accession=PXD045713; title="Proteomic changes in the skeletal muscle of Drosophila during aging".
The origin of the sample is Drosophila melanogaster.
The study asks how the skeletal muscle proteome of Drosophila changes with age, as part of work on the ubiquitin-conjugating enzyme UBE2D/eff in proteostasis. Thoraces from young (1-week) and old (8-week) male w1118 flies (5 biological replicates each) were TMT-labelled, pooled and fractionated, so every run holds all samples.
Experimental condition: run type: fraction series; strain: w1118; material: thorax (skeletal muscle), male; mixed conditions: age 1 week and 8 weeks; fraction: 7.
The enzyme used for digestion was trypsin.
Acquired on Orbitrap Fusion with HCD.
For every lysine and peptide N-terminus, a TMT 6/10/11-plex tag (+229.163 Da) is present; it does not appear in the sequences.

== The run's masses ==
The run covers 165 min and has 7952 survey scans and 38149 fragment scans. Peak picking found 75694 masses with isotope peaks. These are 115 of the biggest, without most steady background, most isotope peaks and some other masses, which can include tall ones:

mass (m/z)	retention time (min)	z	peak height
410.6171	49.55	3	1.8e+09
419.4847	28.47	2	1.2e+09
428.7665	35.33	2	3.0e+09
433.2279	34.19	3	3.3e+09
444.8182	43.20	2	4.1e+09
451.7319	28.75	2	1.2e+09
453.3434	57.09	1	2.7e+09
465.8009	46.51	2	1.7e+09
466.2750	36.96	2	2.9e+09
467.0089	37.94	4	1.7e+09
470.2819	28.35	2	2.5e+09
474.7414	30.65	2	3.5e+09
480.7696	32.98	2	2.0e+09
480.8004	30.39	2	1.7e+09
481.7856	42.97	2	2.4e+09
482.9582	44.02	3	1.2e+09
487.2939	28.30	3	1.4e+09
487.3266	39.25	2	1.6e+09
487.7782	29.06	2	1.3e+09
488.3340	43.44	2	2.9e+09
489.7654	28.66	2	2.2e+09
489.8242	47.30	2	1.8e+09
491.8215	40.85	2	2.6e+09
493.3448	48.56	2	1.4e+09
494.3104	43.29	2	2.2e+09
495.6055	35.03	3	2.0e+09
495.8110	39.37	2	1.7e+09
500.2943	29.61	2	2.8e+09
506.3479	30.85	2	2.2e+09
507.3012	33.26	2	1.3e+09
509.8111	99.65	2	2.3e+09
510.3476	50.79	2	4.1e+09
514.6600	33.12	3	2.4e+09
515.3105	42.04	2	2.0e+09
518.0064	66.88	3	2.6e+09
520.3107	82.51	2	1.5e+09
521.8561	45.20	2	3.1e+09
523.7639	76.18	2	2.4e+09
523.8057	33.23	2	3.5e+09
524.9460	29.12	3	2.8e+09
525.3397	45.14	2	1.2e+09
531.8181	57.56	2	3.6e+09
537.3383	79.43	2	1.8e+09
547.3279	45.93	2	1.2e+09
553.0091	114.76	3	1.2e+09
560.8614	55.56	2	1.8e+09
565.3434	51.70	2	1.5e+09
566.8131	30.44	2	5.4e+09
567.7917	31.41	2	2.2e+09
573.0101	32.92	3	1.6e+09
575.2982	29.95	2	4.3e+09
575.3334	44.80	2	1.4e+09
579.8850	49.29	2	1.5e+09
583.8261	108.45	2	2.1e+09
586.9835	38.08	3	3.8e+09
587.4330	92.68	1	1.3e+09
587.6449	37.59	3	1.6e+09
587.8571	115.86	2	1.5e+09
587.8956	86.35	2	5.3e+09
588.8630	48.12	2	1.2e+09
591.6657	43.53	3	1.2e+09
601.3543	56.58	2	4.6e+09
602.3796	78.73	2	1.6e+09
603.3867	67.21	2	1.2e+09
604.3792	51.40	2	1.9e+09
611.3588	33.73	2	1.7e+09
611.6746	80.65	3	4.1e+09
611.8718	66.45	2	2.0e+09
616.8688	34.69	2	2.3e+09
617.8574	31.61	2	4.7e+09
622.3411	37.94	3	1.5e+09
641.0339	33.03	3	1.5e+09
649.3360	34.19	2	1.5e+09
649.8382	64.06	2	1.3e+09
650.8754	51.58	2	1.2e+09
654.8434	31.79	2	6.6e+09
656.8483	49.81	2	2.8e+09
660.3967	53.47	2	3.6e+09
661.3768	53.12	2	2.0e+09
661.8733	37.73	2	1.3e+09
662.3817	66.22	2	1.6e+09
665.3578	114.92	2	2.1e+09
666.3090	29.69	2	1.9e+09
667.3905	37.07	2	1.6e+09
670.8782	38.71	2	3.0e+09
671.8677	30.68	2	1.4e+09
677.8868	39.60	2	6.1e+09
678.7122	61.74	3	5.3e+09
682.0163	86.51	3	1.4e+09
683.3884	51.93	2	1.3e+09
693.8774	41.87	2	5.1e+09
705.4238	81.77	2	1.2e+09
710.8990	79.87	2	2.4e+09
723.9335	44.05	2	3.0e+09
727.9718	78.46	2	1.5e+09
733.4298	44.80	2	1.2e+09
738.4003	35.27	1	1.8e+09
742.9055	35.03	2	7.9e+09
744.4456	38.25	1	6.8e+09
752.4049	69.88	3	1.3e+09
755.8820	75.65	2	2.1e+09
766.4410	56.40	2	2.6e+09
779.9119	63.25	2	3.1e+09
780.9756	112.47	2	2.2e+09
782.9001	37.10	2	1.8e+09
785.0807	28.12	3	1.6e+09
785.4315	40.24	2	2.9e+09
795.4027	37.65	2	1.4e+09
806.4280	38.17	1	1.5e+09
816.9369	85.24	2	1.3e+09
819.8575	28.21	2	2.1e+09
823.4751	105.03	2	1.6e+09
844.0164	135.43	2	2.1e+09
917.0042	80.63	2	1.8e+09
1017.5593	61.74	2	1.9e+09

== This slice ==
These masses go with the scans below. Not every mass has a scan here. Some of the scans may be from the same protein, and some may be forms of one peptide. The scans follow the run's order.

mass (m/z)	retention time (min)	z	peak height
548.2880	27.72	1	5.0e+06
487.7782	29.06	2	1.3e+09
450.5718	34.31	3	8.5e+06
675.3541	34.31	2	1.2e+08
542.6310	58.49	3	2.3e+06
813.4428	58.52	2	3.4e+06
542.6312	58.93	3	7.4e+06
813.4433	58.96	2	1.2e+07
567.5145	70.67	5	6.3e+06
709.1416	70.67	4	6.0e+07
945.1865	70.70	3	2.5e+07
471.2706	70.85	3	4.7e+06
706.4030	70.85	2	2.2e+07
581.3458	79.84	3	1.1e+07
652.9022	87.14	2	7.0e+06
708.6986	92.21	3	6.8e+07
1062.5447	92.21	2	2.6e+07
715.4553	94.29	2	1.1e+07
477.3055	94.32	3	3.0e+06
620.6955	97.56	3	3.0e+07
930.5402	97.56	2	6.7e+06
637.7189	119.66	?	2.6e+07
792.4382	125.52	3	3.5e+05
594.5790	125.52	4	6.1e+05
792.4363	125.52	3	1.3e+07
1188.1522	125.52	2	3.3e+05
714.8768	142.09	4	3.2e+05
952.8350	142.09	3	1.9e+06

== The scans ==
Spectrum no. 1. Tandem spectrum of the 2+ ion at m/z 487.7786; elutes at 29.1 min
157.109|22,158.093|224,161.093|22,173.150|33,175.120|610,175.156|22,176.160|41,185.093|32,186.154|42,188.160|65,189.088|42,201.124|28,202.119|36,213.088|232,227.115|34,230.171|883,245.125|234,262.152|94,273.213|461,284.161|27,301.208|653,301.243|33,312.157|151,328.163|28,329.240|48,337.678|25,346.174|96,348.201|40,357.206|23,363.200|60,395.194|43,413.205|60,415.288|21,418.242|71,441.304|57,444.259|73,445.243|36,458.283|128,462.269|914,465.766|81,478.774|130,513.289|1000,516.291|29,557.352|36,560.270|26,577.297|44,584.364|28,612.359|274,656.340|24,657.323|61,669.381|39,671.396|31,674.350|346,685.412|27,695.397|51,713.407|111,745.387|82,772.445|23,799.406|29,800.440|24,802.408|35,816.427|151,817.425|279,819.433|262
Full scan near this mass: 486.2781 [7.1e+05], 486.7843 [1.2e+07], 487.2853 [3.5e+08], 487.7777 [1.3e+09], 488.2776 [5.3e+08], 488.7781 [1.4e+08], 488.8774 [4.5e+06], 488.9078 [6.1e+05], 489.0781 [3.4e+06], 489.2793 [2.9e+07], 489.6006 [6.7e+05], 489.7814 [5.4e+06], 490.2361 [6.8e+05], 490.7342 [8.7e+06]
Likeliest peptide: APDVTSR
Confidence: 99%
Other candidates: none in contention
From: Titin (sls, Q9I7U4)
Annotation: y1-H2O (157.109); y1-NH3 (158.093); int. TS-CO (161.093); y1 (175.120); int. PD-CO (185.093); int. TS (189.088); int. VT (201.124); int. PD (213.088); intact tag (230.171); y2-NH3 (245.125); y2 (262.152); a1 (273.213); b1 (301.208); int. PDV (312.157); y6++ (337.678); y3-NH3 (346.174); y3 (363.200); int. PDVT (413.205); y4-H2O (444.259); y4-NH3 (445.243); y4 (462.269); precursor-H2O++ (478.774); b3 (513.289); y5-NH3 (560.270); y5 (577.297); a4 (584.364); b4 (612.359); y6-H2O (656.340); y6-NH3 (657.323); y6 (674.350); a5 (685.412); b5-H2O (695.397); b5 (713.407); a6 (772.445); b6 (800.440)

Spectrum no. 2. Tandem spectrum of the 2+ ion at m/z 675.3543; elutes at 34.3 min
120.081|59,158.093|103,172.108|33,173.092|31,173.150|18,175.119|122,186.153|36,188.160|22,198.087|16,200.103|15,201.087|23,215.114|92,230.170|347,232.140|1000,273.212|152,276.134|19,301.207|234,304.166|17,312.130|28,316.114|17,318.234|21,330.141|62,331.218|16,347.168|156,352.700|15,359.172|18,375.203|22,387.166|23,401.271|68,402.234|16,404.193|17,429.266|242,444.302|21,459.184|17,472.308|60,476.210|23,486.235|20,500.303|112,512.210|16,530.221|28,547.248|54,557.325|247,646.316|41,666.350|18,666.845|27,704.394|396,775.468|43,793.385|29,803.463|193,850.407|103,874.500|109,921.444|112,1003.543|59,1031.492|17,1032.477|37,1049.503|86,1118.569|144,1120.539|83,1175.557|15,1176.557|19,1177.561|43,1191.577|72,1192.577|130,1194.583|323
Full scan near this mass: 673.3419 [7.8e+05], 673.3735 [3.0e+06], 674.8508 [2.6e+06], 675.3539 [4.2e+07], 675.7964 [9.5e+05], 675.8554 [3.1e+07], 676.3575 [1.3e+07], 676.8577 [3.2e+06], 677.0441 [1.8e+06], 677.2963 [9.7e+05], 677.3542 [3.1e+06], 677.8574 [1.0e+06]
Likeliest peptide: AQAGFVAEDGR
Confidence: 99%
Other candidates: none in contention
From: Nidogen (Ndg, A1Z877)
Annotation: Imm-F (120.081); y1-NH3 (158.093); int. QA-CO (172.108); int. AE-CO (173.092); y1 (175.119); int. QA (200.103); int. AE (201.087); y2-NH3 (215.114); intact tag (230.170); y2 (232.140); a1 (273.212); int. AGF (276.134); b1 (301.207); int. GFV (304.166); int. AED (316.114); y3-NH3 (330.141); y3 (347.168); int. AGFV (375.203); a2 (401.271); int. QAGF (404.193); b2 (429.266); y4-NH3 (459.184); a3 (472.308); y4 (476.210); b3 (500.303); y5-NH3 (530.221); y5 (547.248); b4 (557.325); y6 (646.316); precursor-H2O++ (666.350); precursor-NH3++ (666.845); b5 (704.394); a6 (775.468); y7 (793.385); b6 (803.463); y8 (850.407); b7 (874.500); y9 (921.444); b8 (1003.543); y10-H2O (1031.492); y10-NH3 (1032.477); y10 (1049.503); b9 (1118.569)

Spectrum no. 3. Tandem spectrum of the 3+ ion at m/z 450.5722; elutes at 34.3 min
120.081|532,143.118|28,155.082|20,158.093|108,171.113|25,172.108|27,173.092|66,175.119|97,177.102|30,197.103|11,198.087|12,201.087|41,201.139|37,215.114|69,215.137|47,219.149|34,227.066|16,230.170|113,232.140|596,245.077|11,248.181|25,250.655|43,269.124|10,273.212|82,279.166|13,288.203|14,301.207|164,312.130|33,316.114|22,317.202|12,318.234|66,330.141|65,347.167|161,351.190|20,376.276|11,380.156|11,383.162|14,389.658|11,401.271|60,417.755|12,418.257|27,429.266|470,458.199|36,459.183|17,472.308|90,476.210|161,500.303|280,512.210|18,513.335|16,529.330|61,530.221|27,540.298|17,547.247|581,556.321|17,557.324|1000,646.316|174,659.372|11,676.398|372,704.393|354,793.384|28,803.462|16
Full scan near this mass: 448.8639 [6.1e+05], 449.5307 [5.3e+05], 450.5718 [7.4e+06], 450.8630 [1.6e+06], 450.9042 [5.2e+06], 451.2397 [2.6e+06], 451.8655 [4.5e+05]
Same neutral mass as scan 2, in a different charge state and at about the same time. The peaks in common include scan 2's b6, y1, y2, y3, y4, y5, y6 and y7.
Likeliest peptide: AQAGFVAEDGR
Confidence: 99%
Other candidates: none in contention
From: Nidogen (Ndg, A1Z877)
Annotation: Imm-F (120.081); int. VA-CO (143.118); y1-NH3 (158.093); int. VA (171.113); int. AE-CO (173.092); y1 (175.119); int. AE (201.087); y2-NH3 (215.114); int. ED-H2O (227.066); intact tag (230.170); y2 (232.140); int. ED (245.077); a1 (273.212); b1 (301.207); int. AED (316.114); y3-NH3 (330.141); y3 (347.167); a2 (401.271); b2 (429.266); y4-H2O (458.199); y4-NH3 (459.183); a3 (472.308); y4 (476.210); b3 (500.303); a4 (529.330); y5-NH3 (530.221); b4-NH3 (540.298); y5 (547.247); b4 (557.324); y6 (646.316); a5 (676.398); b5 (704.393); y7 (793.384); b6 (803.462)

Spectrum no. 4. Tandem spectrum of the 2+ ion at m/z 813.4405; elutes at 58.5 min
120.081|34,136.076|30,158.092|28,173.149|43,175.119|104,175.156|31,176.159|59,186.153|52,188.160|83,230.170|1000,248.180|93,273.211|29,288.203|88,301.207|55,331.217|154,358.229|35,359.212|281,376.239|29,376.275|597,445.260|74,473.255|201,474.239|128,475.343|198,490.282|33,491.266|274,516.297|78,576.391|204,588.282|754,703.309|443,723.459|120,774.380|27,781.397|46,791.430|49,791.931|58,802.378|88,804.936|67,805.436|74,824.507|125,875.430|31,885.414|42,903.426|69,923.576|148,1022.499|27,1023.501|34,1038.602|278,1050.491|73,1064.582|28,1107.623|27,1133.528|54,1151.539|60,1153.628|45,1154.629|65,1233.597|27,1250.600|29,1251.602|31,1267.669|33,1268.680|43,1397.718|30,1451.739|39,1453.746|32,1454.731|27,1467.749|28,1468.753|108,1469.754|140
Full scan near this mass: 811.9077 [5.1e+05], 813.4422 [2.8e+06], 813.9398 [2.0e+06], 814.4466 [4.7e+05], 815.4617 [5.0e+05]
Likeliest peptide: ENDDVTFTVK
Confidence: 99%
Other candidates: none in contention
From: Titin (sls, Q9I7U4)
Annotation: Imm-F (120.081); intact tag (230.170); a1 (331.217); b1 (359.212); y1 (376.275); a2 (445.260); b2 (473.255); y2 (475.343); y3 (576.391); b3 (588.282); b4 (703.309); y4 (723.459); a5 (774.380); b5 (802.378); precursor-NH3++ (804.936); precursor-NH3++ 13C (805.436); y5 (824.507); a6 (875.430); b6-H2O (885.414); b6 (903.426); y6 (923.576); a7 (1022.499); a7 13C (1023.501); y7 (1038.602); b7 (1050.491); b8-H2O (1133.528); b8 (1151.539); y8 (1153.628); b9 (1250.600); b9 13C (1251.602); y9 (1267.669); y9 13C (1268.680)

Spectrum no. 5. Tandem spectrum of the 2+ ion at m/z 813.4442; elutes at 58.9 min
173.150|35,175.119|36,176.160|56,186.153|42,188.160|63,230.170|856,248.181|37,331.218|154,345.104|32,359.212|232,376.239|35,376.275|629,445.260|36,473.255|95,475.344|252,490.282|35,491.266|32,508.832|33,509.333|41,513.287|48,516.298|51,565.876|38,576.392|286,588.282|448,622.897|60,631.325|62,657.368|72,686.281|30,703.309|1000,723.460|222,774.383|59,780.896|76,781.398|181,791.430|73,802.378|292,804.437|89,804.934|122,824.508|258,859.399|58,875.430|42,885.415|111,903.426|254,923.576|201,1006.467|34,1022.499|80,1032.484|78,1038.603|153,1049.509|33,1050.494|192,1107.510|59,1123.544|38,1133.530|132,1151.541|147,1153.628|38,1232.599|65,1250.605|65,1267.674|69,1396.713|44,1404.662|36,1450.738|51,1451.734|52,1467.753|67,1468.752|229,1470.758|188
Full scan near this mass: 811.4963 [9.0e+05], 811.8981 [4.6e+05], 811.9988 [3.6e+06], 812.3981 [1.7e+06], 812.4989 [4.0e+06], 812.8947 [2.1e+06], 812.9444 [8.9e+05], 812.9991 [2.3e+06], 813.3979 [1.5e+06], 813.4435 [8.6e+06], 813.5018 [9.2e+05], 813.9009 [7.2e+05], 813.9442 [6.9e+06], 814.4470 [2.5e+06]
The same precursor as scan 4 and at about the same time. Recurring here: scan 4's y2, y3, y4, y5, y6, y7, y8 and y9.
Likeliest peptide: ENDDVTFTVK
Confidence: 99%
Other candidates: none in contention
From: Titin (sls, Q9I7U4)
Annotation: intact tag (230.170); a1 (331.218); int. NDD (345.104); b1 (359.212); y1 (376.275); a2 (445.260); b2 (473.255); y2 (475.344); y3 (576.392); b3 (588.282); b4-NH3 (686.281); b4 (703.309); y4 (723.460); a5 (774.383); b5 (802.378); precursor-H2O++ (804.437); precursor-NH3++ (804.934); y5 (824.508); a6 (875.430); b6-H2O (885.415); b6 (903.426); y6 (923.576); a7 (1022.499); b7-H2O (1032.484); y7 (1038.603); b7 (1050.494); a8 (1123.544); b8-H2O (1133.530); b8 (1151.541); y8 (1153.628); b9-H2O (1232.599); b9 (1250.605); y9 (1267.674)

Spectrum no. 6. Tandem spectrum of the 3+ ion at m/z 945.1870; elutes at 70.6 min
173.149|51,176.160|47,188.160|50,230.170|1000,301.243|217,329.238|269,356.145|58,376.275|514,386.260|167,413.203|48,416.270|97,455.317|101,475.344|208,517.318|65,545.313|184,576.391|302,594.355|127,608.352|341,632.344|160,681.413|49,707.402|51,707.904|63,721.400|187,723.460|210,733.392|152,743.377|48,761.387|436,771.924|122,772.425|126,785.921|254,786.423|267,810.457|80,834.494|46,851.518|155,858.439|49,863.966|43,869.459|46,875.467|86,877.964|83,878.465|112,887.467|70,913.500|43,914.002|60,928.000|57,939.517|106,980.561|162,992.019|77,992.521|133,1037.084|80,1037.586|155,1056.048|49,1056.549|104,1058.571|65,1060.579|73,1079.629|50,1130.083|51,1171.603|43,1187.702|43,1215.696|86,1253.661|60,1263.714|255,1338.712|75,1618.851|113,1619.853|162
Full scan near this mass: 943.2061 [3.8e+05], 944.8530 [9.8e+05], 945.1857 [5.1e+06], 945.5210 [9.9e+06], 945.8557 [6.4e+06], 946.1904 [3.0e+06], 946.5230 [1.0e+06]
Likeliest peptide: VSESEPKPEEPSVEQFTVK
Confidence: 99%
Other candidates: none in contention
From: Titin (sls, Q9I7U4)
Annotation: intact tag (230.170); a1 (301.243); b1 (329.238); int. PEE (356.145); y1 (376.275); int. EPSV (413.203); b2 (416.270); int. PK (455.317); y2 (475.344); a3 (517.318); b3 (545.313); y3 (576.391); b7++ (608.352); b4 (632.344); int. EPKP (681.413); b9++ (721.400); y4 (723.460); a5 (733.392); b5-H2O (743.377); b5 (761.387); b10++ (785.921); b10++ 13C (786.423); int. PKPEE (810.457); y5-NH3 (834.494); y5 (851.518); b6 (858.439); b12++ (877.964); b12++ 13C (878.465); precursor-NH3+++ (939.517); y6 (980.561); b14++ (992.019); b14++ 13C (992.521); y14++ (1037.084); y14++ 13C (1037.586); b15++ (1056.048); b15++ 13C (1056.549); y7 (1079.629); b17-NH3++ (1171.603); a7 (1187.702); b7 (1215.696); y9 (1263.714); y12 (1618.851); y12 13C (1619.853)

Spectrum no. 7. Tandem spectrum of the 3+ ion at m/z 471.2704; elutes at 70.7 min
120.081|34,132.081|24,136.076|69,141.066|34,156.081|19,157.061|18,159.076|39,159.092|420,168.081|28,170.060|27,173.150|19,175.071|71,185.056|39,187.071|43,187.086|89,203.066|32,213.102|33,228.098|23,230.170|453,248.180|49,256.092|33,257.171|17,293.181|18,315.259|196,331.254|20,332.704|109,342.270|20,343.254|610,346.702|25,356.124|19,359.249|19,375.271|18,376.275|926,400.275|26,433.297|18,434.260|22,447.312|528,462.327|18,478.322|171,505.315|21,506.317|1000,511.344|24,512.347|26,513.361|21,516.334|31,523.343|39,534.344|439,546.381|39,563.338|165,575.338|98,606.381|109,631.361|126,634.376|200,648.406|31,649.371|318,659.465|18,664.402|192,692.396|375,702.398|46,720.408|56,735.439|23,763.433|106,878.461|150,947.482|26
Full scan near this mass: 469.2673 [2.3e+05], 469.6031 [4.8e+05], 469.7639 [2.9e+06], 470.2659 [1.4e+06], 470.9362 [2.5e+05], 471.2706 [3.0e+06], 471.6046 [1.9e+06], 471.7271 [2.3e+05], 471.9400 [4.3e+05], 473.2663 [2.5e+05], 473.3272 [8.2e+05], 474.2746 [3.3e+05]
Likeliest peptide: LYWADSAK
Confidence: 99%
Other candidates: none in contention
From: Nidogen (Ndg, A1Z877)
Annotation: Imm-Y (136.076); int. SA-H2O (141.066); int. SA (159.076); Imm-W (159.092); int. DS-CO (175.071); int. DS-H2O (185.056); int. AD (187.071); int. DS (203.066); intact tag (230.170); a1 (315.259); b1 (343.254); y1-NH3 (359.249); y1 (376.275); y2 (447.312); a2 (478.322); b2 (506.317); y3-H2O (516.334); y3 (534.344); y4-H2O (631.361); y4 (649.371); a3 (664.402); b3 (692.396); y5-H2O (702.398); y5 (720.408); a4 (735.439); b4 (763.433); b5 (878.461); b6-H2O (947.482)

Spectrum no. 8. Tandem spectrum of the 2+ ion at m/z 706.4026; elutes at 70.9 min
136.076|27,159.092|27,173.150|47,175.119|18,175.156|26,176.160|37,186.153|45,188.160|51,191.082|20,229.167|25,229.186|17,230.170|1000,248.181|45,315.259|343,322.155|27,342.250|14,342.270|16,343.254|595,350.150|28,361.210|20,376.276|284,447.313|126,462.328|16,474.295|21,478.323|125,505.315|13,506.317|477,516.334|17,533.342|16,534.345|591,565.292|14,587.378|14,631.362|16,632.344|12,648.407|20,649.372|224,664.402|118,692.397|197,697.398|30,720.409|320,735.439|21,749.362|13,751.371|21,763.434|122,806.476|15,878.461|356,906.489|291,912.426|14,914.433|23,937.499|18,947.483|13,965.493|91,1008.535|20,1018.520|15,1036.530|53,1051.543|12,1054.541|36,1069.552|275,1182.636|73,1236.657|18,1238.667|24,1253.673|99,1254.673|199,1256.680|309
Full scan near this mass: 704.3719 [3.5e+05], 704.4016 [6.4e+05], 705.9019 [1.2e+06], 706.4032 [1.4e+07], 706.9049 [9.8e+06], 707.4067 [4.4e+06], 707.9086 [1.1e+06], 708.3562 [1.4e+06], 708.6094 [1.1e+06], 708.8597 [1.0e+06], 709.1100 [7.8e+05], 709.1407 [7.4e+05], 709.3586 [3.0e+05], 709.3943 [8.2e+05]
Same neutral mass as scan 7, in a different charge state and at about the same time. Shared peaks include scan 7's b3, b4, b5, y1, y2, y3, y4 and y5.
Likeliest peptide: LYWADSAK
Confidence: 99%
Other candidates: none in contention
From: Nidogen (Ndg, A1Z877)
Annotation: Imm-Y (136.076); Imm-W (159.092); intact tag (230.170); a1 (315.259); int. YW-CO (322.155); b1 (343.254); int. YW (350.150); y1 (376.276); y2 (447.313); a2 (478.323); b2 (506.317); y3-H2O (516.334); y3 (534.345); y4-H2O (631.362); y4-NH3 (632.344); y4 (649.372); a3 (664.402); b3 (692.397); precursor-H2O++ (697.398); y5 (720.409); a4 (735.439); b4 (763.434); b5 (878.461); y6 (906.489); a6 (937.499); b6-H2O (947.483); b6 (965.493); a7 (1008.535); b7-H2O (1018.520); b7 (1036.530); y7-H2O (1051.543); y7 (1069.552)

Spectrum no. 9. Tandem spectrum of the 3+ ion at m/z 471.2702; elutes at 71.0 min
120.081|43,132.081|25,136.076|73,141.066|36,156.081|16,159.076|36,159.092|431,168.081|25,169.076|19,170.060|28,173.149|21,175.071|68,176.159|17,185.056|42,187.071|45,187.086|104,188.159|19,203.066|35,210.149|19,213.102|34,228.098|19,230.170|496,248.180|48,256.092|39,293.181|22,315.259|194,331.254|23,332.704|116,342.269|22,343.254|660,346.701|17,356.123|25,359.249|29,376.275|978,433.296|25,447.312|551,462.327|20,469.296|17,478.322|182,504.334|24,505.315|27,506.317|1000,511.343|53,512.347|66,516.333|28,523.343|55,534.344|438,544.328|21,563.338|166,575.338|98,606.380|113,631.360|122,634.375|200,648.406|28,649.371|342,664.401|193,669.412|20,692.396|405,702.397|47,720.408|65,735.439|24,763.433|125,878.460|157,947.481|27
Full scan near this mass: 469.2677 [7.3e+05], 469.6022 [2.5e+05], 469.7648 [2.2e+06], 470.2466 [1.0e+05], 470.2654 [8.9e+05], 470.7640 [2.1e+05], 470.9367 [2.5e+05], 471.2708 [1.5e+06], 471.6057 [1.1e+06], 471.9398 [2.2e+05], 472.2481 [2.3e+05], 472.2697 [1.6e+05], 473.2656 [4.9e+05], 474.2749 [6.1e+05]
Same precursor as scan 7 and at about the same time. Shared peaks include scan 7's b3, b4, b5, y1, y2, y3, y4 and y5.
Likeliest peptide: LYWADSAK
Confidence: 99%
Other candidates: none in contention
From: Nidogen (Ndg, A1Z877)
Annotation: Imm-Y (136.076); int. SA-H2O (141.066); int. SA (159.076); Imm-W (159.092); int. DS-CO (175.071); int. DS-H2O (185.056); int. AD (187.071); int. DS (203.066); intact tag (230.170); a1 (315.259); b1 (343.254); y1-NH3 (359.249); y1 (376.275); y2 (447.312); a2 (478.322); b2 (506.317); y3-H2O (516.333); y3 (534.344); y4-H2O (631.360); y4 (649.371); a3 (664.401); b3 (692.396); y5-H2O (702.397); y5 (720.408); a4 (735.439); b4 (763.433); b5 (878.460); b6-H2O (947.481)

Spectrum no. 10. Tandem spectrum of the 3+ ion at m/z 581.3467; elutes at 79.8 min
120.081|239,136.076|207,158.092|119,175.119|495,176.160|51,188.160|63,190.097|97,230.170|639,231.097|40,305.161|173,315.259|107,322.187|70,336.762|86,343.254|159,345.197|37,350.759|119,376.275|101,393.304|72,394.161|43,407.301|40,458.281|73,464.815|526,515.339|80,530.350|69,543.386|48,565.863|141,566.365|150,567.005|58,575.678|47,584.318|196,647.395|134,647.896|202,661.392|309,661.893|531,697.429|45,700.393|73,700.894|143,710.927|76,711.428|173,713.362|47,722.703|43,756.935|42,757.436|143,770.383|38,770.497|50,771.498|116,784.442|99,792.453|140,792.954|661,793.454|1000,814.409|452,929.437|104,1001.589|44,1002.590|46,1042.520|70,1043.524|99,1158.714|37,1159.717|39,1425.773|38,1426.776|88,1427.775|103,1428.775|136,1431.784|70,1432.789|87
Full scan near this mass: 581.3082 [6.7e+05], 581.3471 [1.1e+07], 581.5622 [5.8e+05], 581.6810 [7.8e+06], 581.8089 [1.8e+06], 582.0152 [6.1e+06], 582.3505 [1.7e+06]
Likeliest peptide: LKIDTEYVFR
Confidence: 99%
Other candidates: none in contention
From: Titin (sls, Q9I7U4)
Annotation: Imm-F (120.081); Imm-Y (136.076); y1-NH3 (158.092); y1 (175.119); intact tag (230.170); y2-NH3 (305.161); a1 (315.259); y2 (322.187); b1 (343.254); b2++ (350.759); int. TEY (394.161); b3++ (407.301); b4++ (464.815); b5++ (515.339); y4 (584.318); b7++ (661.392); y9++ (700.393); b8++ (710.927); y5 (713.362); y6 (814.409); y7 (929.437); y8 (1042.520); b6 (1158.714); b6 13C (1159.717)

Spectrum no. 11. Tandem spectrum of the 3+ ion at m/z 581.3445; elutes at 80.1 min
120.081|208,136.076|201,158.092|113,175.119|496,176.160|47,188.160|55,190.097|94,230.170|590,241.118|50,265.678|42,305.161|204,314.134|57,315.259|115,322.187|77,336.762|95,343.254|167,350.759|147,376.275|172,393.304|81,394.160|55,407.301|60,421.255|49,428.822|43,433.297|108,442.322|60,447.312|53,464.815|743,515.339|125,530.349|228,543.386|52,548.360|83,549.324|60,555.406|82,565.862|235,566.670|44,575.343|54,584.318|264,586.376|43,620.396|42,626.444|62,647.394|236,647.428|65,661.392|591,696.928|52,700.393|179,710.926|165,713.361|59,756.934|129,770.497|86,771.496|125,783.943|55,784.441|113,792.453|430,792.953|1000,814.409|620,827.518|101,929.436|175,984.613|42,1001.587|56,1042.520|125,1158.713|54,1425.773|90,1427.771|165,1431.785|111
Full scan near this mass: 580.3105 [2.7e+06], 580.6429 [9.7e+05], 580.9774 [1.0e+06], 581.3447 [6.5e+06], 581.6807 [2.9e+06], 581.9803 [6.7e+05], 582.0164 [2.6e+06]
The same precursor as scan 10 and at about the same time. Recurring here: that scan's y1, y2, y4, y5, y6, y7, y8 and y9++.
Likeliest peptide: LKIDTEYVFR
Confidence: 99%
Other candidates: none in contention
From: Titin (sls, Q9I7U4)
Annotation: Imm-F (120.081); Imm-Y (136.076); y1-NH3 (158.092); y1 (175.119); intact tag (230.170); y2-NH3 (305.161); a1 (315.259); y2 (322.187); b1 (343.254); b2++ (350.759); int. TEY (394.160); b3++ (407.301); y3 (421.255); b4++ (464.815); b5++ (515.339); precursor-H2O+++ (575.343); y4 (584.318); int. KID (586.376); b7++ (661.392); y9++ (700.393); b8++ (710.926); y5 (713.361); y6 (814.409); y7 (929.436); y8 (1042.520); b6 (1158.713)

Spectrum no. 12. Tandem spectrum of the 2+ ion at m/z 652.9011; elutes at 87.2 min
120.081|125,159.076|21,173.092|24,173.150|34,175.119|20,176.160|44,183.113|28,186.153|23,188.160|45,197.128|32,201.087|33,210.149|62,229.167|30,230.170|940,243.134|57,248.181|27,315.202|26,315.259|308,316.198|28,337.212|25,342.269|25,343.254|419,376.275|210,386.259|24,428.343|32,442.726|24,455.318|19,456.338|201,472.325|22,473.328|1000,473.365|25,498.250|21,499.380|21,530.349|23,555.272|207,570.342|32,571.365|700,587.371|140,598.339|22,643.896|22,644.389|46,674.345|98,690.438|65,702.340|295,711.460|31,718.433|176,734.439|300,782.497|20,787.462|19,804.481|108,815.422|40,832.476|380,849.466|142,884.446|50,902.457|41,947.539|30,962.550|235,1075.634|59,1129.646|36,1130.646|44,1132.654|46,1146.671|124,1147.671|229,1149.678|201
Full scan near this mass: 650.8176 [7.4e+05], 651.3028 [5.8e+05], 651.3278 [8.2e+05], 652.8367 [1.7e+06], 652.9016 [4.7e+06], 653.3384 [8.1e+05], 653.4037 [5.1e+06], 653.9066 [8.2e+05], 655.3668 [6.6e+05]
Likeliest peptide: ILDFNPK
Confidence: 99%
Other candidates: none in contention
From: Plexin A, isoform A (PlexA, Q9V491)
Annotation: Imm-F (120.081); intact tag (230.170); a1 (315.259); b1 (343.254); y1 (376.275); a2 (428.343); y2-H2O (455.318); b2 (456.338); y2 (473.328); y3-NH3 (570.342); b3 (571.365); y3 (587.371); precursor-H2O++ (643.896); precursor-NH3++ (644.389); a4 (690.438); b4 (718.433); y4 (734.439); a5 (804.481); b5 (832.476); y5 (849.466); y6 (962.550)

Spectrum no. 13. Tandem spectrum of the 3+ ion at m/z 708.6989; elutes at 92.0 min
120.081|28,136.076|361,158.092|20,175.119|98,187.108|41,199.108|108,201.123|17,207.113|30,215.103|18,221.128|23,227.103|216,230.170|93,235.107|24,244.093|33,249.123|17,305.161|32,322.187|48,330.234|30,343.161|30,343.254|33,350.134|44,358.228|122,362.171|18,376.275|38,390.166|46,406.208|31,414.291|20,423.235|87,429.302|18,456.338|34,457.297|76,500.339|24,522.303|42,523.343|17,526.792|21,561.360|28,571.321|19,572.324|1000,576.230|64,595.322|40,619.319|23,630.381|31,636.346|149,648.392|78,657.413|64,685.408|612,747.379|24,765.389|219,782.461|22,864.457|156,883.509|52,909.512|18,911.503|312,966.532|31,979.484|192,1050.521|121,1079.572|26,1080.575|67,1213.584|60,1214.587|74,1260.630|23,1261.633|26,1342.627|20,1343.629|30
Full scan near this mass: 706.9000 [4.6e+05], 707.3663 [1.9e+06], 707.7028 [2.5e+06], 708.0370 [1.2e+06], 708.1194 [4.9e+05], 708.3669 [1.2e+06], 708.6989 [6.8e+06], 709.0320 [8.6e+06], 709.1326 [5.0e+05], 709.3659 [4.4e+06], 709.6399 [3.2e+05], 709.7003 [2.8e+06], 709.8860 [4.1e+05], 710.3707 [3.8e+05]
Likeliest peptide: QVDIPEYADVENVTFR
Confidence: 99%
Other candidates: none in contention
From: Titin (sls, Q9I7U4)
Annotation: Imm-F (120.081); Imm-Y (136.076); y1-NH3 (158.092); y1 (175.119); int. VD-CO (187.108); int. PE-CO (199.108); int. VT (201.123); int. YA-CO (207.113); int. VD (215.103); int. TF-CO (221.128); int. PE (227.103); intact tag (230.170); int. YA (235.107); int. EN (244.093); int. TF (249.123); y2-NH3 (305.161); y2 (322.187); a1 (330.234); int. VEN (343.161); int. YAD (350.134); b1 (358.228); int. PEY (390.166); y3-NH3 (406.208); y3 (423.235); a2 (429.302); b2 (457.297); y4 (522.303); b3 (572.324); int. PEYAD (576.230); y5-NH3 (619.319); y5 (636.346); a4 (657.413); b4 (685.408); y6-H2O (747.379); y6 (765.389); b5 (782.461); y7 (864.457); a6 (883.509); b6 (911.503); y8 (979.484); y9 (1050.521); y10 (1213.584); y10 13C (1214.587); b9 (1260.630); b9 13C (1261.633); y11 (1342.627); y11 13C (1343.629)

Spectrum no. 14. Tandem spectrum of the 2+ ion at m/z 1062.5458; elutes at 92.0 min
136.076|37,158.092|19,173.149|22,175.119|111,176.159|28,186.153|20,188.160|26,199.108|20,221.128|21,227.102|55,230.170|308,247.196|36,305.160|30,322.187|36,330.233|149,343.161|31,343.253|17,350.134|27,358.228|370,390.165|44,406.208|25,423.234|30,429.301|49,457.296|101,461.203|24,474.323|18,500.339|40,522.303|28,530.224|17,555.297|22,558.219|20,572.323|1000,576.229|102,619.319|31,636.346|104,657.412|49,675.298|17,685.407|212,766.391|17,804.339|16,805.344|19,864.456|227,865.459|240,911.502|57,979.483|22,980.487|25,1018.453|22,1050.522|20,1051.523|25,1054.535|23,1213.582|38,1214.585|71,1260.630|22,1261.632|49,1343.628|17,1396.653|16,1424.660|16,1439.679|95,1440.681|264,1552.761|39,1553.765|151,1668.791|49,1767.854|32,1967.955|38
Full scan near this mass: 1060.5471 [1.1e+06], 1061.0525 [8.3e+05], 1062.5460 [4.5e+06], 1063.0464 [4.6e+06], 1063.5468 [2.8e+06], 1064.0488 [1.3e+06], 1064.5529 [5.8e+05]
The same neutral mass as scan 13, in a different charge state and at about the same time. Recurring here: scan 13's y2, y3, y4, y5, y7, y8, y9 and y10.
Likeliest peptide: QVDIPEYADVENVTFR
Confidence: 99%
Other candidates: none in contention
From: Titin (sls, Q9I7U4)
Annotation: Imm-Y (136.076); y1-NH3 (158.092); y1 (175.119); int. PE-CO (199.108); int. PE (227.102); intact tag (230.170); y2-NH3 (305.160); y2 (322.187); a1 (330.233); int. VEN (343.161); int. YAD (350.134); b1 (358.228); int. PEY (390.165); y3-NH3 (406.208); y3 (423.234); a2 (429.301); b2 (457.296); int. PEYA (461.203); y4 (522.303); b3-NH3 (555.297); b3 (572.323); int. PEYAD (576.229); y5-NH3 (619.319); y5 (636.346); a4 (657.412); int. PEYADV (675.298); b4 (685.407); y7 (864.456); y7 13C (865.459); b6 (911.502); y8 (979.483); y8 13C (980.487); y9 (1050.522); y9 13C (1051.523); y10 (1213.582); b9 (1260.630); y12 (1439.679); y13 (1552.761)

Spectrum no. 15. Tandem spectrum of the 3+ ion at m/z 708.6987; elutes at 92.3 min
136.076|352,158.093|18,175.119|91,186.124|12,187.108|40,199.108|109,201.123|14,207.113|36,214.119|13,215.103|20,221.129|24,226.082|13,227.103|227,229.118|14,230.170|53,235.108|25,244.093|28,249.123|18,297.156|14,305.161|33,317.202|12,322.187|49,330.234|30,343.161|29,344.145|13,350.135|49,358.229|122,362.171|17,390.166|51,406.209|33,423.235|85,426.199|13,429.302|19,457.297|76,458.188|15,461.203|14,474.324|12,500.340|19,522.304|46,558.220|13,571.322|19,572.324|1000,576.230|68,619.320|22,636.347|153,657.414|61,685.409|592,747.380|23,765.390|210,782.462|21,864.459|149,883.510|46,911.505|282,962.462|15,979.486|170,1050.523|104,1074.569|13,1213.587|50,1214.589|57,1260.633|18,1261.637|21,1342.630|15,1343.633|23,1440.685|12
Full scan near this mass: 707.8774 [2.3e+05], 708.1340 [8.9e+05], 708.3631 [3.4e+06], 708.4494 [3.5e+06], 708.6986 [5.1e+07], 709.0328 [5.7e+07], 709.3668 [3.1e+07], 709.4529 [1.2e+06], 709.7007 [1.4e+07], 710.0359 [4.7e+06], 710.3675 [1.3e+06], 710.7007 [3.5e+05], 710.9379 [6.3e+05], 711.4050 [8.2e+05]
Same precursor as scan 13 and at about the same time. Shared peaks include scan 13's y4, y5, y6, y7, y8, y9, y10 and y11.
Likeliest peptide: QVDIPEYADVENVTFR
Confidence: 99%
Other candidates: none in contention
From: Titin (sls, Q9I7U4)
Annotation: Imm-Y (136.076); y1-NH3 (158.093); y1 (175.119); int. NV-CO (186.124); int. VD-CO (187.108); int. PE-CO (199.108); int. VT (201.123); int. YA-CO (207.113); int. NV (214.119); int. VD (215.103); int. TF-CO (221.129); int. EN-H2O (226.082); int. PE (227.103); int. DI (229.118); intact tag (230.170); int. YA (235.108); int. EN (244.093); int. TF (249.123); y2-NH3 (305.161); y2 (322.187); a1 (330.234); int. VEN (343.161); int. DVE (344.145); int. YAD (350.135); b1 (358.229); int. PEY (390.166); y3-NH3 (406.209); y3 (423.235); a2 (429.302); b2 (457.297); int. DVEN (458.188); int. PEYA (461.203); y4 (522.304); b3 (572.324); int. PEYAD (576.230); y5-NH3 (619.320); y5 (636.347); a4 (657.414); b4 (685.409); y6-H2O (747.380); y6 (765.390); b5 (782.462); y7 (864.459); a6 (883.510); b6 (911.505); y8-NH3 (962.462); y8 (979.486); y9 (1050.523); b7 (1074.569); y10 (1213.587); y10 13C (1214.589); b9 (1260.633); b9 13C (1261.637); y11 (1342.630); y11 13C (1343.633)

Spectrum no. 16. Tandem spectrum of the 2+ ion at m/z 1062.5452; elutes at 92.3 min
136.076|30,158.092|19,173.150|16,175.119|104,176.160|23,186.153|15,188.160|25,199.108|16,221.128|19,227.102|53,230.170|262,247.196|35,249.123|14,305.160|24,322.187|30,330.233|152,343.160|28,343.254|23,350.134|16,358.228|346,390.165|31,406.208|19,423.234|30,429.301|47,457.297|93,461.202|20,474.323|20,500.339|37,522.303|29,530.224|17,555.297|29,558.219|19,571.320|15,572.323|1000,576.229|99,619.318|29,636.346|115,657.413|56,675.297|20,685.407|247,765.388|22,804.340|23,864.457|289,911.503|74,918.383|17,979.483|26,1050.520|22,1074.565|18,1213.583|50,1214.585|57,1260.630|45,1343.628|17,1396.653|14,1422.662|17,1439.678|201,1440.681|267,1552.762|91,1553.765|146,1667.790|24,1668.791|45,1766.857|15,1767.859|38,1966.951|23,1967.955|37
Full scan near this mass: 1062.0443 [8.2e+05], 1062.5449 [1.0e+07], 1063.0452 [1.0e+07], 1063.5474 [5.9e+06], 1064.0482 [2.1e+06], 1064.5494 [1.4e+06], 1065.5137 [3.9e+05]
Same neutral mass as scan 13, in a different charge state and at about the same time. Shared peaks include scan 13's y3, y4, y5, y6, y7, y8, y9 and y10.
Likeliest peptide: QVDIPEYADVENVTFR
Confidence: 99%
Other candidates: none in contention
From: Titin (sls, Q9I7U4)
Annotation: Imm-Y (136.076); y1-NH3 (158.092); y1 (175.119); int. PE-CO (199.108); int. TF-CO (221.128); int. PE (227.102); intact tag (230.170); int. TF (249.123); y2-NH3 (305.160); y2 (322.187); a1 (330.233); int. VEN (343.160); int. YAD (350.134); b1 (358.228); int. PEY (390.165); y3-NH3 (406.208); y3 (423.234); a2 (429.301); b2 (457.297); int. PEYA (461.202); y4 (522.303); b3-NH3 (555.297); b3 (572.323); int. PEYAD (576.229); y5-NH3 (619.318); y5 (636.346); a4 (657.413); int. PEYADV (675.297); b4 (685.407); y6 (765.388); y7 (864.457); b6 (911.503); y8 (979.483); y9 (1050.520); b7 (1074.565); y10 (1213.583); y10 13C (1214.585); b9 (1260.630); y12-NH3 (1422.662); y12 (1439.678); y12 13C (1440.681); y13 (1552.762); y13 13C (1553.765); y14 (1667.790); y14 13C (1668.791); y15 (1766.857)

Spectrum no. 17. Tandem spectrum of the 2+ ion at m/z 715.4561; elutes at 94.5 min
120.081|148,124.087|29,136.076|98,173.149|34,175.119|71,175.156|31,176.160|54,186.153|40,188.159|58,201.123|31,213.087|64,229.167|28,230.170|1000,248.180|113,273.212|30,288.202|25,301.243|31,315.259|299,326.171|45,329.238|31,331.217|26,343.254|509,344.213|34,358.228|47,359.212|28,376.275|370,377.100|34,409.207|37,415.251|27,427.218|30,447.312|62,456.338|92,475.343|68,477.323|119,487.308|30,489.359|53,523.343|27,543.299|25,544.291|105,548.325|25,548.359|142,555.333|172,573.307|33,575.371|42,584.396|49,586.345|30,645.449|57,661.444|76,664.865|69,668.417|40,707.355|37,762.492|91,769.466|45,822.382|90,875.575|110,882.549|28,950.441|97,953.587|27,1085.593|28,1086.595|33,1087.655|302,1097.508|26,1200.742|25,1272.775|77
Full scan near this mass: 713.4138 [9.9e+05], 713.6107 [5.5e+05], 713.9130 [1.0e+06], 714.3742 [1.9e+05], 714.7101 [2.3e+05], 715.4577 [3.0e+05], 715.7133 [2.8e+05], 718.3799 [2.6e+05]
Likeliest peptide: LPDITLATK
Confidence: 99%
Other candidates: none in contention
From: Titin (sls, Q9I7U4)
Annotation: int. PD (213.087); intact tag (230.170); a1 (315.259); int. PDI (326.171); b1 (343.254); y1 (376.275); int. PDIT (427.218); y2 (477.323); y3 (548.359); b3 (555.333); y4 (661.444); b4 (668.417); y5 (762.492); b5 (769.466); y6 (875.575); b6 (882.549); b7 (953.587); y8 (1087.655)

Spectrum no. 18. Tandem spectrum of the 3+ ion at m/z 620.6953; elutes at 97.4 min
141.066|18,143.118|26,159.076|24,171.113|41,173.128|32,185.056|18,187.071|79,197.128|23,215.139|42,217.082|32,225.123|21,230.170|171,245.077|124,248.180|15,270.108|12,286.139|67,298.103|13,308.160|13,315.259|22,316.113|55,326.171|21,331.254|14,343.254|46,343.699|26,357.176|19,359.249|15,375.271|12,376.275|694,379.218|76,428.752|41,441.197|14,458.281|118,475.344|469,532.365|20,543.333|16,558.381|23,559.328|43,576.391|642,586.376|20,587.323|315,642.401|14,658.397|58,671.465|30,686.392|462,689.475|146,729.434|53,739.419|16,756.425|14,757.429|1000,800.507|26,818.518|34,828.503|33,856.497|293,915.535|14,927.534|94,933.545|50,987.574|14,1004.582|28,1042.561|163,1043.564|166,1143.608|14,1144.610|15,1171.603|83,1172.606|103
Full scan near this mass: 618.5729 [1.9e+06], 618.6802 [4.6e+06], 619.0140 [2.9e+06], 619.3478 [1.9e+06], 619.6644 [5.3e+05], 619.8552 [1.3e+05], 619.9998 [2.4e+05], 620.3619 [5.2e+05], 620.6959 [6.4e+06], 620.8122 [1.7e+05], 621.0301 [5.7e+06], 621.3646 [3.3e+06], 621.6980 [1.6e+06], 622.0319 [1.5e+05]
Likeliest peptide: IDEVAVADELTVK
Confidence: 99%
Other candidates: none in contention
From: Titin (sls, Q9I7U4)
Annotation: int. VA-CO (143.118); int. AD-CO (159.076); int. VA (171.113); int. AD (187.071); int. LT-H2O (197.128); int. LT (215.139); int. DE-CO (217.082); intact tag (230.170); int. DE (245.077); int. VAD (286.139); int. ADE-H2O (298.103); a1 (315.259); int. ADE (316.113); b1 (343.254); int. AVAD (357.176); y1-NH3 (359.249); y1 (376.275); b2 (458.281); y2 (475.344); y3-H2O (558.381); a3 (559.328); y3 (576.391); b3 (587.323); a4 (658.397); y4-H2O (671.465); b4 (686.392); y4 (689.475); a5 (729.434); b5-H2O (739.419); b5 (757.429); y5-H2O (800.507); y5 (818.518); a6 (828.503); b6 (856.497); y6-H2O (915.535); b7 (927.534); y6 (933.545); y7 (1004.582); b8 (1042.561); b8 13C (1043.564); a9 (1143.608); a9 13C (1144.610); b9 (1171.603); b9 13C (1172.606)

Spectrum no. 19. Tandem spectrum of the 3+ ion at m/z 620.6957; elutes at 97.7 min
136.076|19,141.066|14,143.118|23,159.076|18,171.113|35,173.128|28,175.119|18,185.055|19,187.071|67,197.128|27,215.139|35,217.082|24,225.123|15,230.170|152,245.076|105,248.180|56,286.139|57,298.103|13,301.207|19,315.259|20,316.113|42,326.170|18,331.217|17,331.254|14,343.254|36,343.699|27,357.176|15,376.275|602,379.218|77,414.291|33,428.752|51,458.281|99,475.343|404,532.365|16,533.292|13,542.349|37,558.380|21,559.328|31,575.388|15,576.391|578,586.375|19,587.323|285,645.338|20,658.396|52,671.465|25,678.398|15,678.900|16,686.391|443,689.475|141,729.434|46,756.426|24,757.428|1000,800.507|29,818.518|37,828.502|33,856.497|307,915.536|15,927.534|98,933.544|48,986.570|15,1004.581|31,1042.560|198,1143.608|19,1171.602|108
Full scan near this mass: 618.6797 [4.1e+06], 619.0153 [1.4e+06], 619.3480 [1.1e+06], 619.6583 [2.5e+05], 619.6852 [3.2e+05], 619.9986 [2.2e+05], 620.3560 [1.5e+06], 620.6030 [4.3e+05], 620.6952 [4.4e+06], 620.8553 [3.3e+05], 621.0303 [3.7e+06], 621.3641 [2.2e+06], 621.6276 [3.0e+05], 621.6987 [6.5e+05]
The same precursor as scan 18 and at about the same time. Shared peaks include that scan's b9, y1, y2, y3, y4, y5, y6 and y7.
Likeliest peptide: IDEVAVADELTVK
Confidence: 99%
Other candidates: none in contention
From: Titin (sls, Q9I7U4)
Annotation: int. VA-CO (143.118); int. AD-CO (159.076); int. VA (171.113); int. AD (187.071); int. LT-H2O (197.128); int. LT (215.139); int. DE-CO (217.082); intact tag (230.170); int. DE (245.076); int. VAD (286.139); int. ADE-H2O (298.103); a1 (315.259); int. ADE (316.113); b1 (343.254); int. AVAD (357.176); y1 (376.275); b2 (458.281); y2 (475.343); y3-H2O (558.380); a3 (559.328); y3 (576.391); b3 (587.323); a4 (658.396); y4-H2O (671.465); b4 (686.391); y4 (689.475); a5 (729.434); b5 (757.428); y5-H2O (800.507); y5 (818.518); a6 (828.502); b6 (856.497); y6-H2O (915.536); b7 (927.534); y6 (933.544); y7-H2O (986.570); y7 (1004.581); b8 (1042.560); a9 (1143.608); b9 (1171.602)

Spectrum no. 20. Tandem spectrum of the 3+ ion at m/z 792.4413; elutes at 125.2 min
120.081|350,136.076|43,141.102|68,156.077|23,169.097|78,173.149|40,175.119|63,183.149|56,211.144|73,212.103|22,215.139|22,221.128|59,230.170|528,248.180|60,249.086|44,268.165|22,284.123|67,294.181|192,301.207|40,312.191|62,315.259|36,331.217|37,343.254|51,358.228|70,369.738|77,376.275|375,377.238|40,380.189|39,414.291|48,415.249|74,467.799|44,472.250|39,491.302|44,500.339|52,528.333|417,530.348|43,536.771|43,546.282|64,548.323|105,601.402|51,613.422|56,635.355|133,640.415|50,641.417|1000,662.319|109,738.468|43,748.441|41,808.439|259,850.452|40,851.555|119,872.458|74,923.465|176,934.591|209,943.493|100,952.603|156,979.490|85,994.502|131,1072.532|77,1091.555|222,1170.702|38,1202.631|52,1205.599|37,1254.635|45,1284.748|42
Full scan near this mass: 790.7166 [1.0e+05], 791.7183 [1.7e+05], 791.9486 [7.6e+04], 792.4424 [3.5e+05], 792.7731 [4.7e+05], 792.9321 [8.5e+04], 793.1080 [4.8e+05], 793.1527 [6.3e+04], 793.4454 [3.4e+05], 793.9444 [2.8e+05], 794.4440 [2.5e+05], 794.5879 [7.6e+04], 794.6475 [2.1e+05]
Likeliest peptide: TSDEPLAEVTILELSGDK
Confidence: 90%
Other candidates: none in contention
From: Titin (sls, Q9I7U4)
Annotation: intact tag (230.170); b1 (331.217); y1 (376.275); y2 (491.302); y3 (548.323); y4 (635.355); b4 (662.319); y5 (748.441); b6 (872.458); b7 (943.493); b8 (1072.532); b10-H2O (1254.635)

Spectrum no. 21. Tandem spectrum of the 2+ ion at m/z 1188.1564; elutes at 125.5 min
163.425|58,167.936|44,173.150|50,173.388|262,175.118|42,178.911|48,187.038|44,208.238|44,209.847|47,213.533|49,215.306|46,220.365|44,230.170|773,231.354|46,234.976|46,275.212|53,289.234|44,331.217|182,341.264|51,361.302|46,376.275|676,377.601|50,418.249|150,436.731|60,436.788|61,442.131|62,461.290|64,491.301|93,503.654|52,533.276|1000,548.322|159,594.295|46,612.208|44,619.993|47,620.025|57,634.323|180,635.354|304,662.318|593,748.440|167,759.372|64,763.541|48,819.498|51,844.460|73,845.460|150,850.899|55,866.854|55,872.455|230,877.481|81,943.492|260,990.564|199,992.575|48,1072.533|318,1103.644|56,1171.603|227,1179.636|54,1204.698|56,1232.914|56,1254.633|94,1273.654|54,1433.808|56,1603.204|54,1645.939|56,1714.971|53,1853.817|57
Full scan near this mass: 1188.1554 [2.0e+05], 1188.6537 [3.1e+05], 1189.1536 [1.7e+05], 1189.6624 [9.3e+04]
The same neutral mass as scan 20, in a different charge state and at about the same time. Recurring here: that scan's b6, b7, b8, y1, y2, y3, y4 and y5.
Likeliest peptide: TSDEPLAEVTILELSGDK
Confidence: 99%
Other candidates: none in contention
From: Titin (sls, Q9I7U4)
Annotation: intact tag (230.170); b1 (331.217); y1 (376.275); b2 (418.249); y2 (491.301); b3 (533.276); y3 (548.322); a4 (634.323); y4 (635.354); b4 (662.318); y5 (748.440); b5 (759.372); a6 (844.460); b6 (872.455); y6 (877.481); b7 (943.492); y7 (990.564); b8 (1072.533); y8 (1103.644); b9 (1171.603); precursor-NH3++ (1179.636); y9 (1204.698); b10-H2O (1254.633)

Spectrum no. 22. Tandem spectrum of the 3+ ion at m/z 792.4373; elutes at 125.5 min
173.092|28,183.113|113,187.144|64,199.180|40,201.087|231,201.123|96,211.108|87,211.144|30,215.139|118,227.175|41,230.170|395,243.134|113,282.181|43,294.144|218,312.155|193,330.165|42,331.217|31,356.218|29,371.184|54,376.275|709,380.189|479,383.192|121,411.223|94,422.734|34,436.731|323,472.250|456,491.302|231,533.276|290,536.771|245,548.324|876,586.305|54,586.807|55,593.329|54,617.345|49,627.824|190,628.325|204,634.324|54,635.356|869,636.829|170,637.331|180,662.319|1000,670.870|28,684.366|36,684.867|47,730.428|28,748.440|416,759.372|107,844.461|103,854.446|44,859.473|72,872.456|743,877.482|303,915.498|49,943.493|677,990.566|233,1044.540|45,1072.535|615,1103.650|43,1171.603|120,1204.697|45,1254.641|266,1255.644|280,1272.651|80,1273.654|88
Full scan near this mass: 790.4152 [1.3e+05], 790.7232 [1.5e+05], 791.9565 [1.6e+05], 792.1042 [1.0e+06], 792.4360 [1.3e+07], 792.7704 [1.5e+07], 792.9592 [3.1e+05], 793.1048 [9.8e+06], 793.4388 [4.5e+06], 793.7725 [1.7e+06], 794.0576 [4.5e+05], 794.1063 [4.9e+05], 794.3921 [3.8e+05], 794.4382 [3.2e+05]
Same neutral mass as scan 21, at another charge and at about the same time. The peaks in common include scan 21's y2, y3, y4, y5, y6, y7, y8 and y9.
Likeliest peptide: TSDEPLAEVTILELSGDK
Confidence: 99%
Other candidates: none in contention
From: Titin (sls, Q9I7U4)
Annotation: int. AE-CO (173.092); int. VT-H2O (183.113); int. TI-CO (187.144); int. IL-CO (199.180); int. AE (201.087); int. VT (201.123); int. PL (211.144); int. TI (215.139); int. IL (227.175); intact tag (230.170); int. LE (243.134); int. PLA (282.181); int. EVT-H2O (312.155); int. EVT (330.165); b1 (331.217); int. ILE (356.218); y1 (376.275); int. EPLA (411.223); y2 (491.302); b3 (533.276); y3 (548.324); y4-H2O (617.345); a4 (634.324); y4 (635.356); b4 (662.319); y5-H2O (730.428); y5 (748.440); b5 (759.372); a6 (844.461); b6-H2O (854.446); y6-H2O (859.473); b6 (872.456); y6 (877.482); a7 (915.498); b7 (943.493); y7 (990.566); a8 (1044.540); b8 (1072.535); y8 (1103.650); b9 (1171.603); y9 (1204.697); b10-H2O (1254.641); b10-H2O 13C (1255.644); b10 (1272.651); b10 13C (1273.654)

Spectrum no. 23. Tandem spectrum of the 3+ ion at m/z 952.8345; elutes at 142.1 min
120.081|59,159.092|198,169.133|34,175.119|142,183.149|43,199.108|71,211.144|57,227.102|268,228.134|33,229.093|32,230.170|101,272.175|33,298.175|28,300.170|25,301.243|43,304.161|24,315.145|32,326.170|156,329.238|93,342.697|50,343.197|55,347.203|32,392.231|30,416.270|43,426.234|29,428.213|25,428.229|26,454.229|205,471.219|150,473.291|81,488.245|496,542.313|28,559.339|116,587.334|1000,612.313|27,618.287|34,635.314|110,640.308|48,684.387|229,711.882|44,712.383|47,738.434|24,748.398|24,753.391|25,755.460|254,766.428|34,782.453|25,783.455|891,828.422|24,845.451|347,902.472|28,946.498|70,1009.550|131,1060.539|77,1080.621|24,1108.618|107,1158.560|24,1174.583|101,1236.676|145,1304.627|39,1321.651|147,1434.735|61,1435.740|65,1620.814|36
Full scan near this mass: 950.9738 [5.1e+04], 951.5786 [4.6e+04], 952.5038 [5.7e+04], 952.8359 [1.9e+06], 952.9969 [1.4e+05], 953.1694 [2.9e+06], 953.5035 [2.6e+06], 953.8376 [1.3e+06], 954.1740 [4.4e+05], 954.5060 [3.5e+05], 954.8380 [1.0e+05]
Likeliest peptide: VSGNPVPEVQWLFNNTPLFPSER
Confidence: 99%
Other candidates: none in contention
From: Titin (sls, Q9I7U4)
Annotation: Imm-F (120.081); Imm-W (159.092); y1 (175.119); int. PL-CO (183.149); int. TP (199.108); int. PL (211.144); int. PE (227.102); int. VQ (228.134); int. NN (229.093); intact tag (230.170); int. WL-CO (272.175); int. WL (300.170); a1 (301.243); y2 (304.161); int. QW (315.145); int. VPE (326.170); b1 (329.238); b2 (416.270); int. NTPL (426.234); int. QWL (428.229); int. PEVQ (454.229); y4-NH3 (471.219); b3 (473.291); y4 (488.245); a4 (559.339); b4 (587.334); y5-NH3 (618.287); y5 (635.314); int. PEVQW (640.308); b5 (684.387); y6 (748.398); int. PEVQWL (753.391); a6 (755.460); b6-NH3 (766.428); b6 (783.455); y7-NH3 (828.422); y7 (845.451); y8 (946.498); b8 (1009.550); y9 (1060.539); a9 (1080.621); b9 (1108.618); y10 (1174.583); b10 (1236.676); y11-NH3 (1304.627); y11 (1321.651); y12 (1434.735); y12 13C (1435.740); y13 (1620.814)

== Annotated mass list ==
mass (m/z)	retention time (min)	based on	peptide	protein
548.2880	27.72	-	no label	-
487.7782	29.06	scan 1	APDVTSR	sls
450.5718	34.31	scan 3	AQAGFVAEDGR	Ndg
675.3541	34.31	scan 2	AQAGFVAEDGR	Ndg
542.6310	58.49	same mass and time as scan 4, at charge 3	ENDDVTFTVK	sls
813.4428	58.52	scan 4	ENDDVTFTVK	sls
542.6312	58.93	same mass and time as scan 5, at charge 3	ENDDVTFTVK	sls
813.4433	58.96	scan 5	ENDDVTFTVK	sls
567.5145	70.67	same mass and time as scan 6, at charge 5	VSESEPKPEEPSVEQFTVK	sls
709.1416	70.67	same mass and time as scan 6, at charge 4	VSESEPKPEEPSVEQFTVK	sls
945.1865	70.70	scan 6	VSESEPKPEEPSVEQFTVK	sls
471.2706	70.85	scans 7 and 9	LYWADSAK	Ndg
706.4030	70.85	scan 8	LYWADSAK	Ndg
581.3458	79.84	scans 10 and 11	LKIDTEYVFR	sls
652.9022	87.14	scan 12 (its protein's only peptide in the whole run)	ILDFNPK	PlexA (rests on one peptide)
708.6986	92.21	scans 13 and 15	QVDIPEYADVENVTFR	sls
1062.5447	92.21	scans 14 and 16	QVDIPEYADVENVTFR	sls
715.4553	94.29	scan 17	LPDITLATK	sls
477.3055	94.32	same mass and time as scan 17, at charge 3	LPDITLATK	sls
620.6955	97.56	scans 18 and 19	IDEVAVADELTVK	sls
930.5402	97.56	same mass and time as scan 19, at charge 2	IDEVAVADELTVK	sls
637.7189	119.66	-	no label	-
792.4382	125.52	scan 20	TSDEPLAEVTILELSGDK	sls
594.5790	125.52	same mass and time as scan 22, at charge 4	TSDEPLAEVTILELSGDK	sls
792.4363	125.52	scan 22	TSDEPLAEVTILELSGDK	sls
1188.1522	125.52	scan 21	TSDEPLAEVTILELSGDK	sls
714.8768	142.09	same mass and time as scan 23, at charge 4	VSGNPVPEVQWLFNNTPLFPSER	sls
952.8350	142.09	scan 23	VSGNPVPEVQWLFNNTPLFPSER	sls

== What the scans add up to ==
- Scans 1, 4, 5, 6, 10, 11, 13, 14, 15, 16, 17, 18, 19, 20, 21, 22 and 23: 9 peptides of Titin (sls, Q9I7U4). These scans cover residues 13268-13285, 15580-15598, 16006-16018, 16225-16240, 16846-16868, 17192-17200, 17292-17301, 17434-17443 and 17868-17874 of its 18141 residues.
- Scans 2, 3, 7, 8 and 9: 2 peptides of Nidogen (Ndg, A1Z877). These scans cover residues 216-226 and 1129-1136 of its 1350 residues.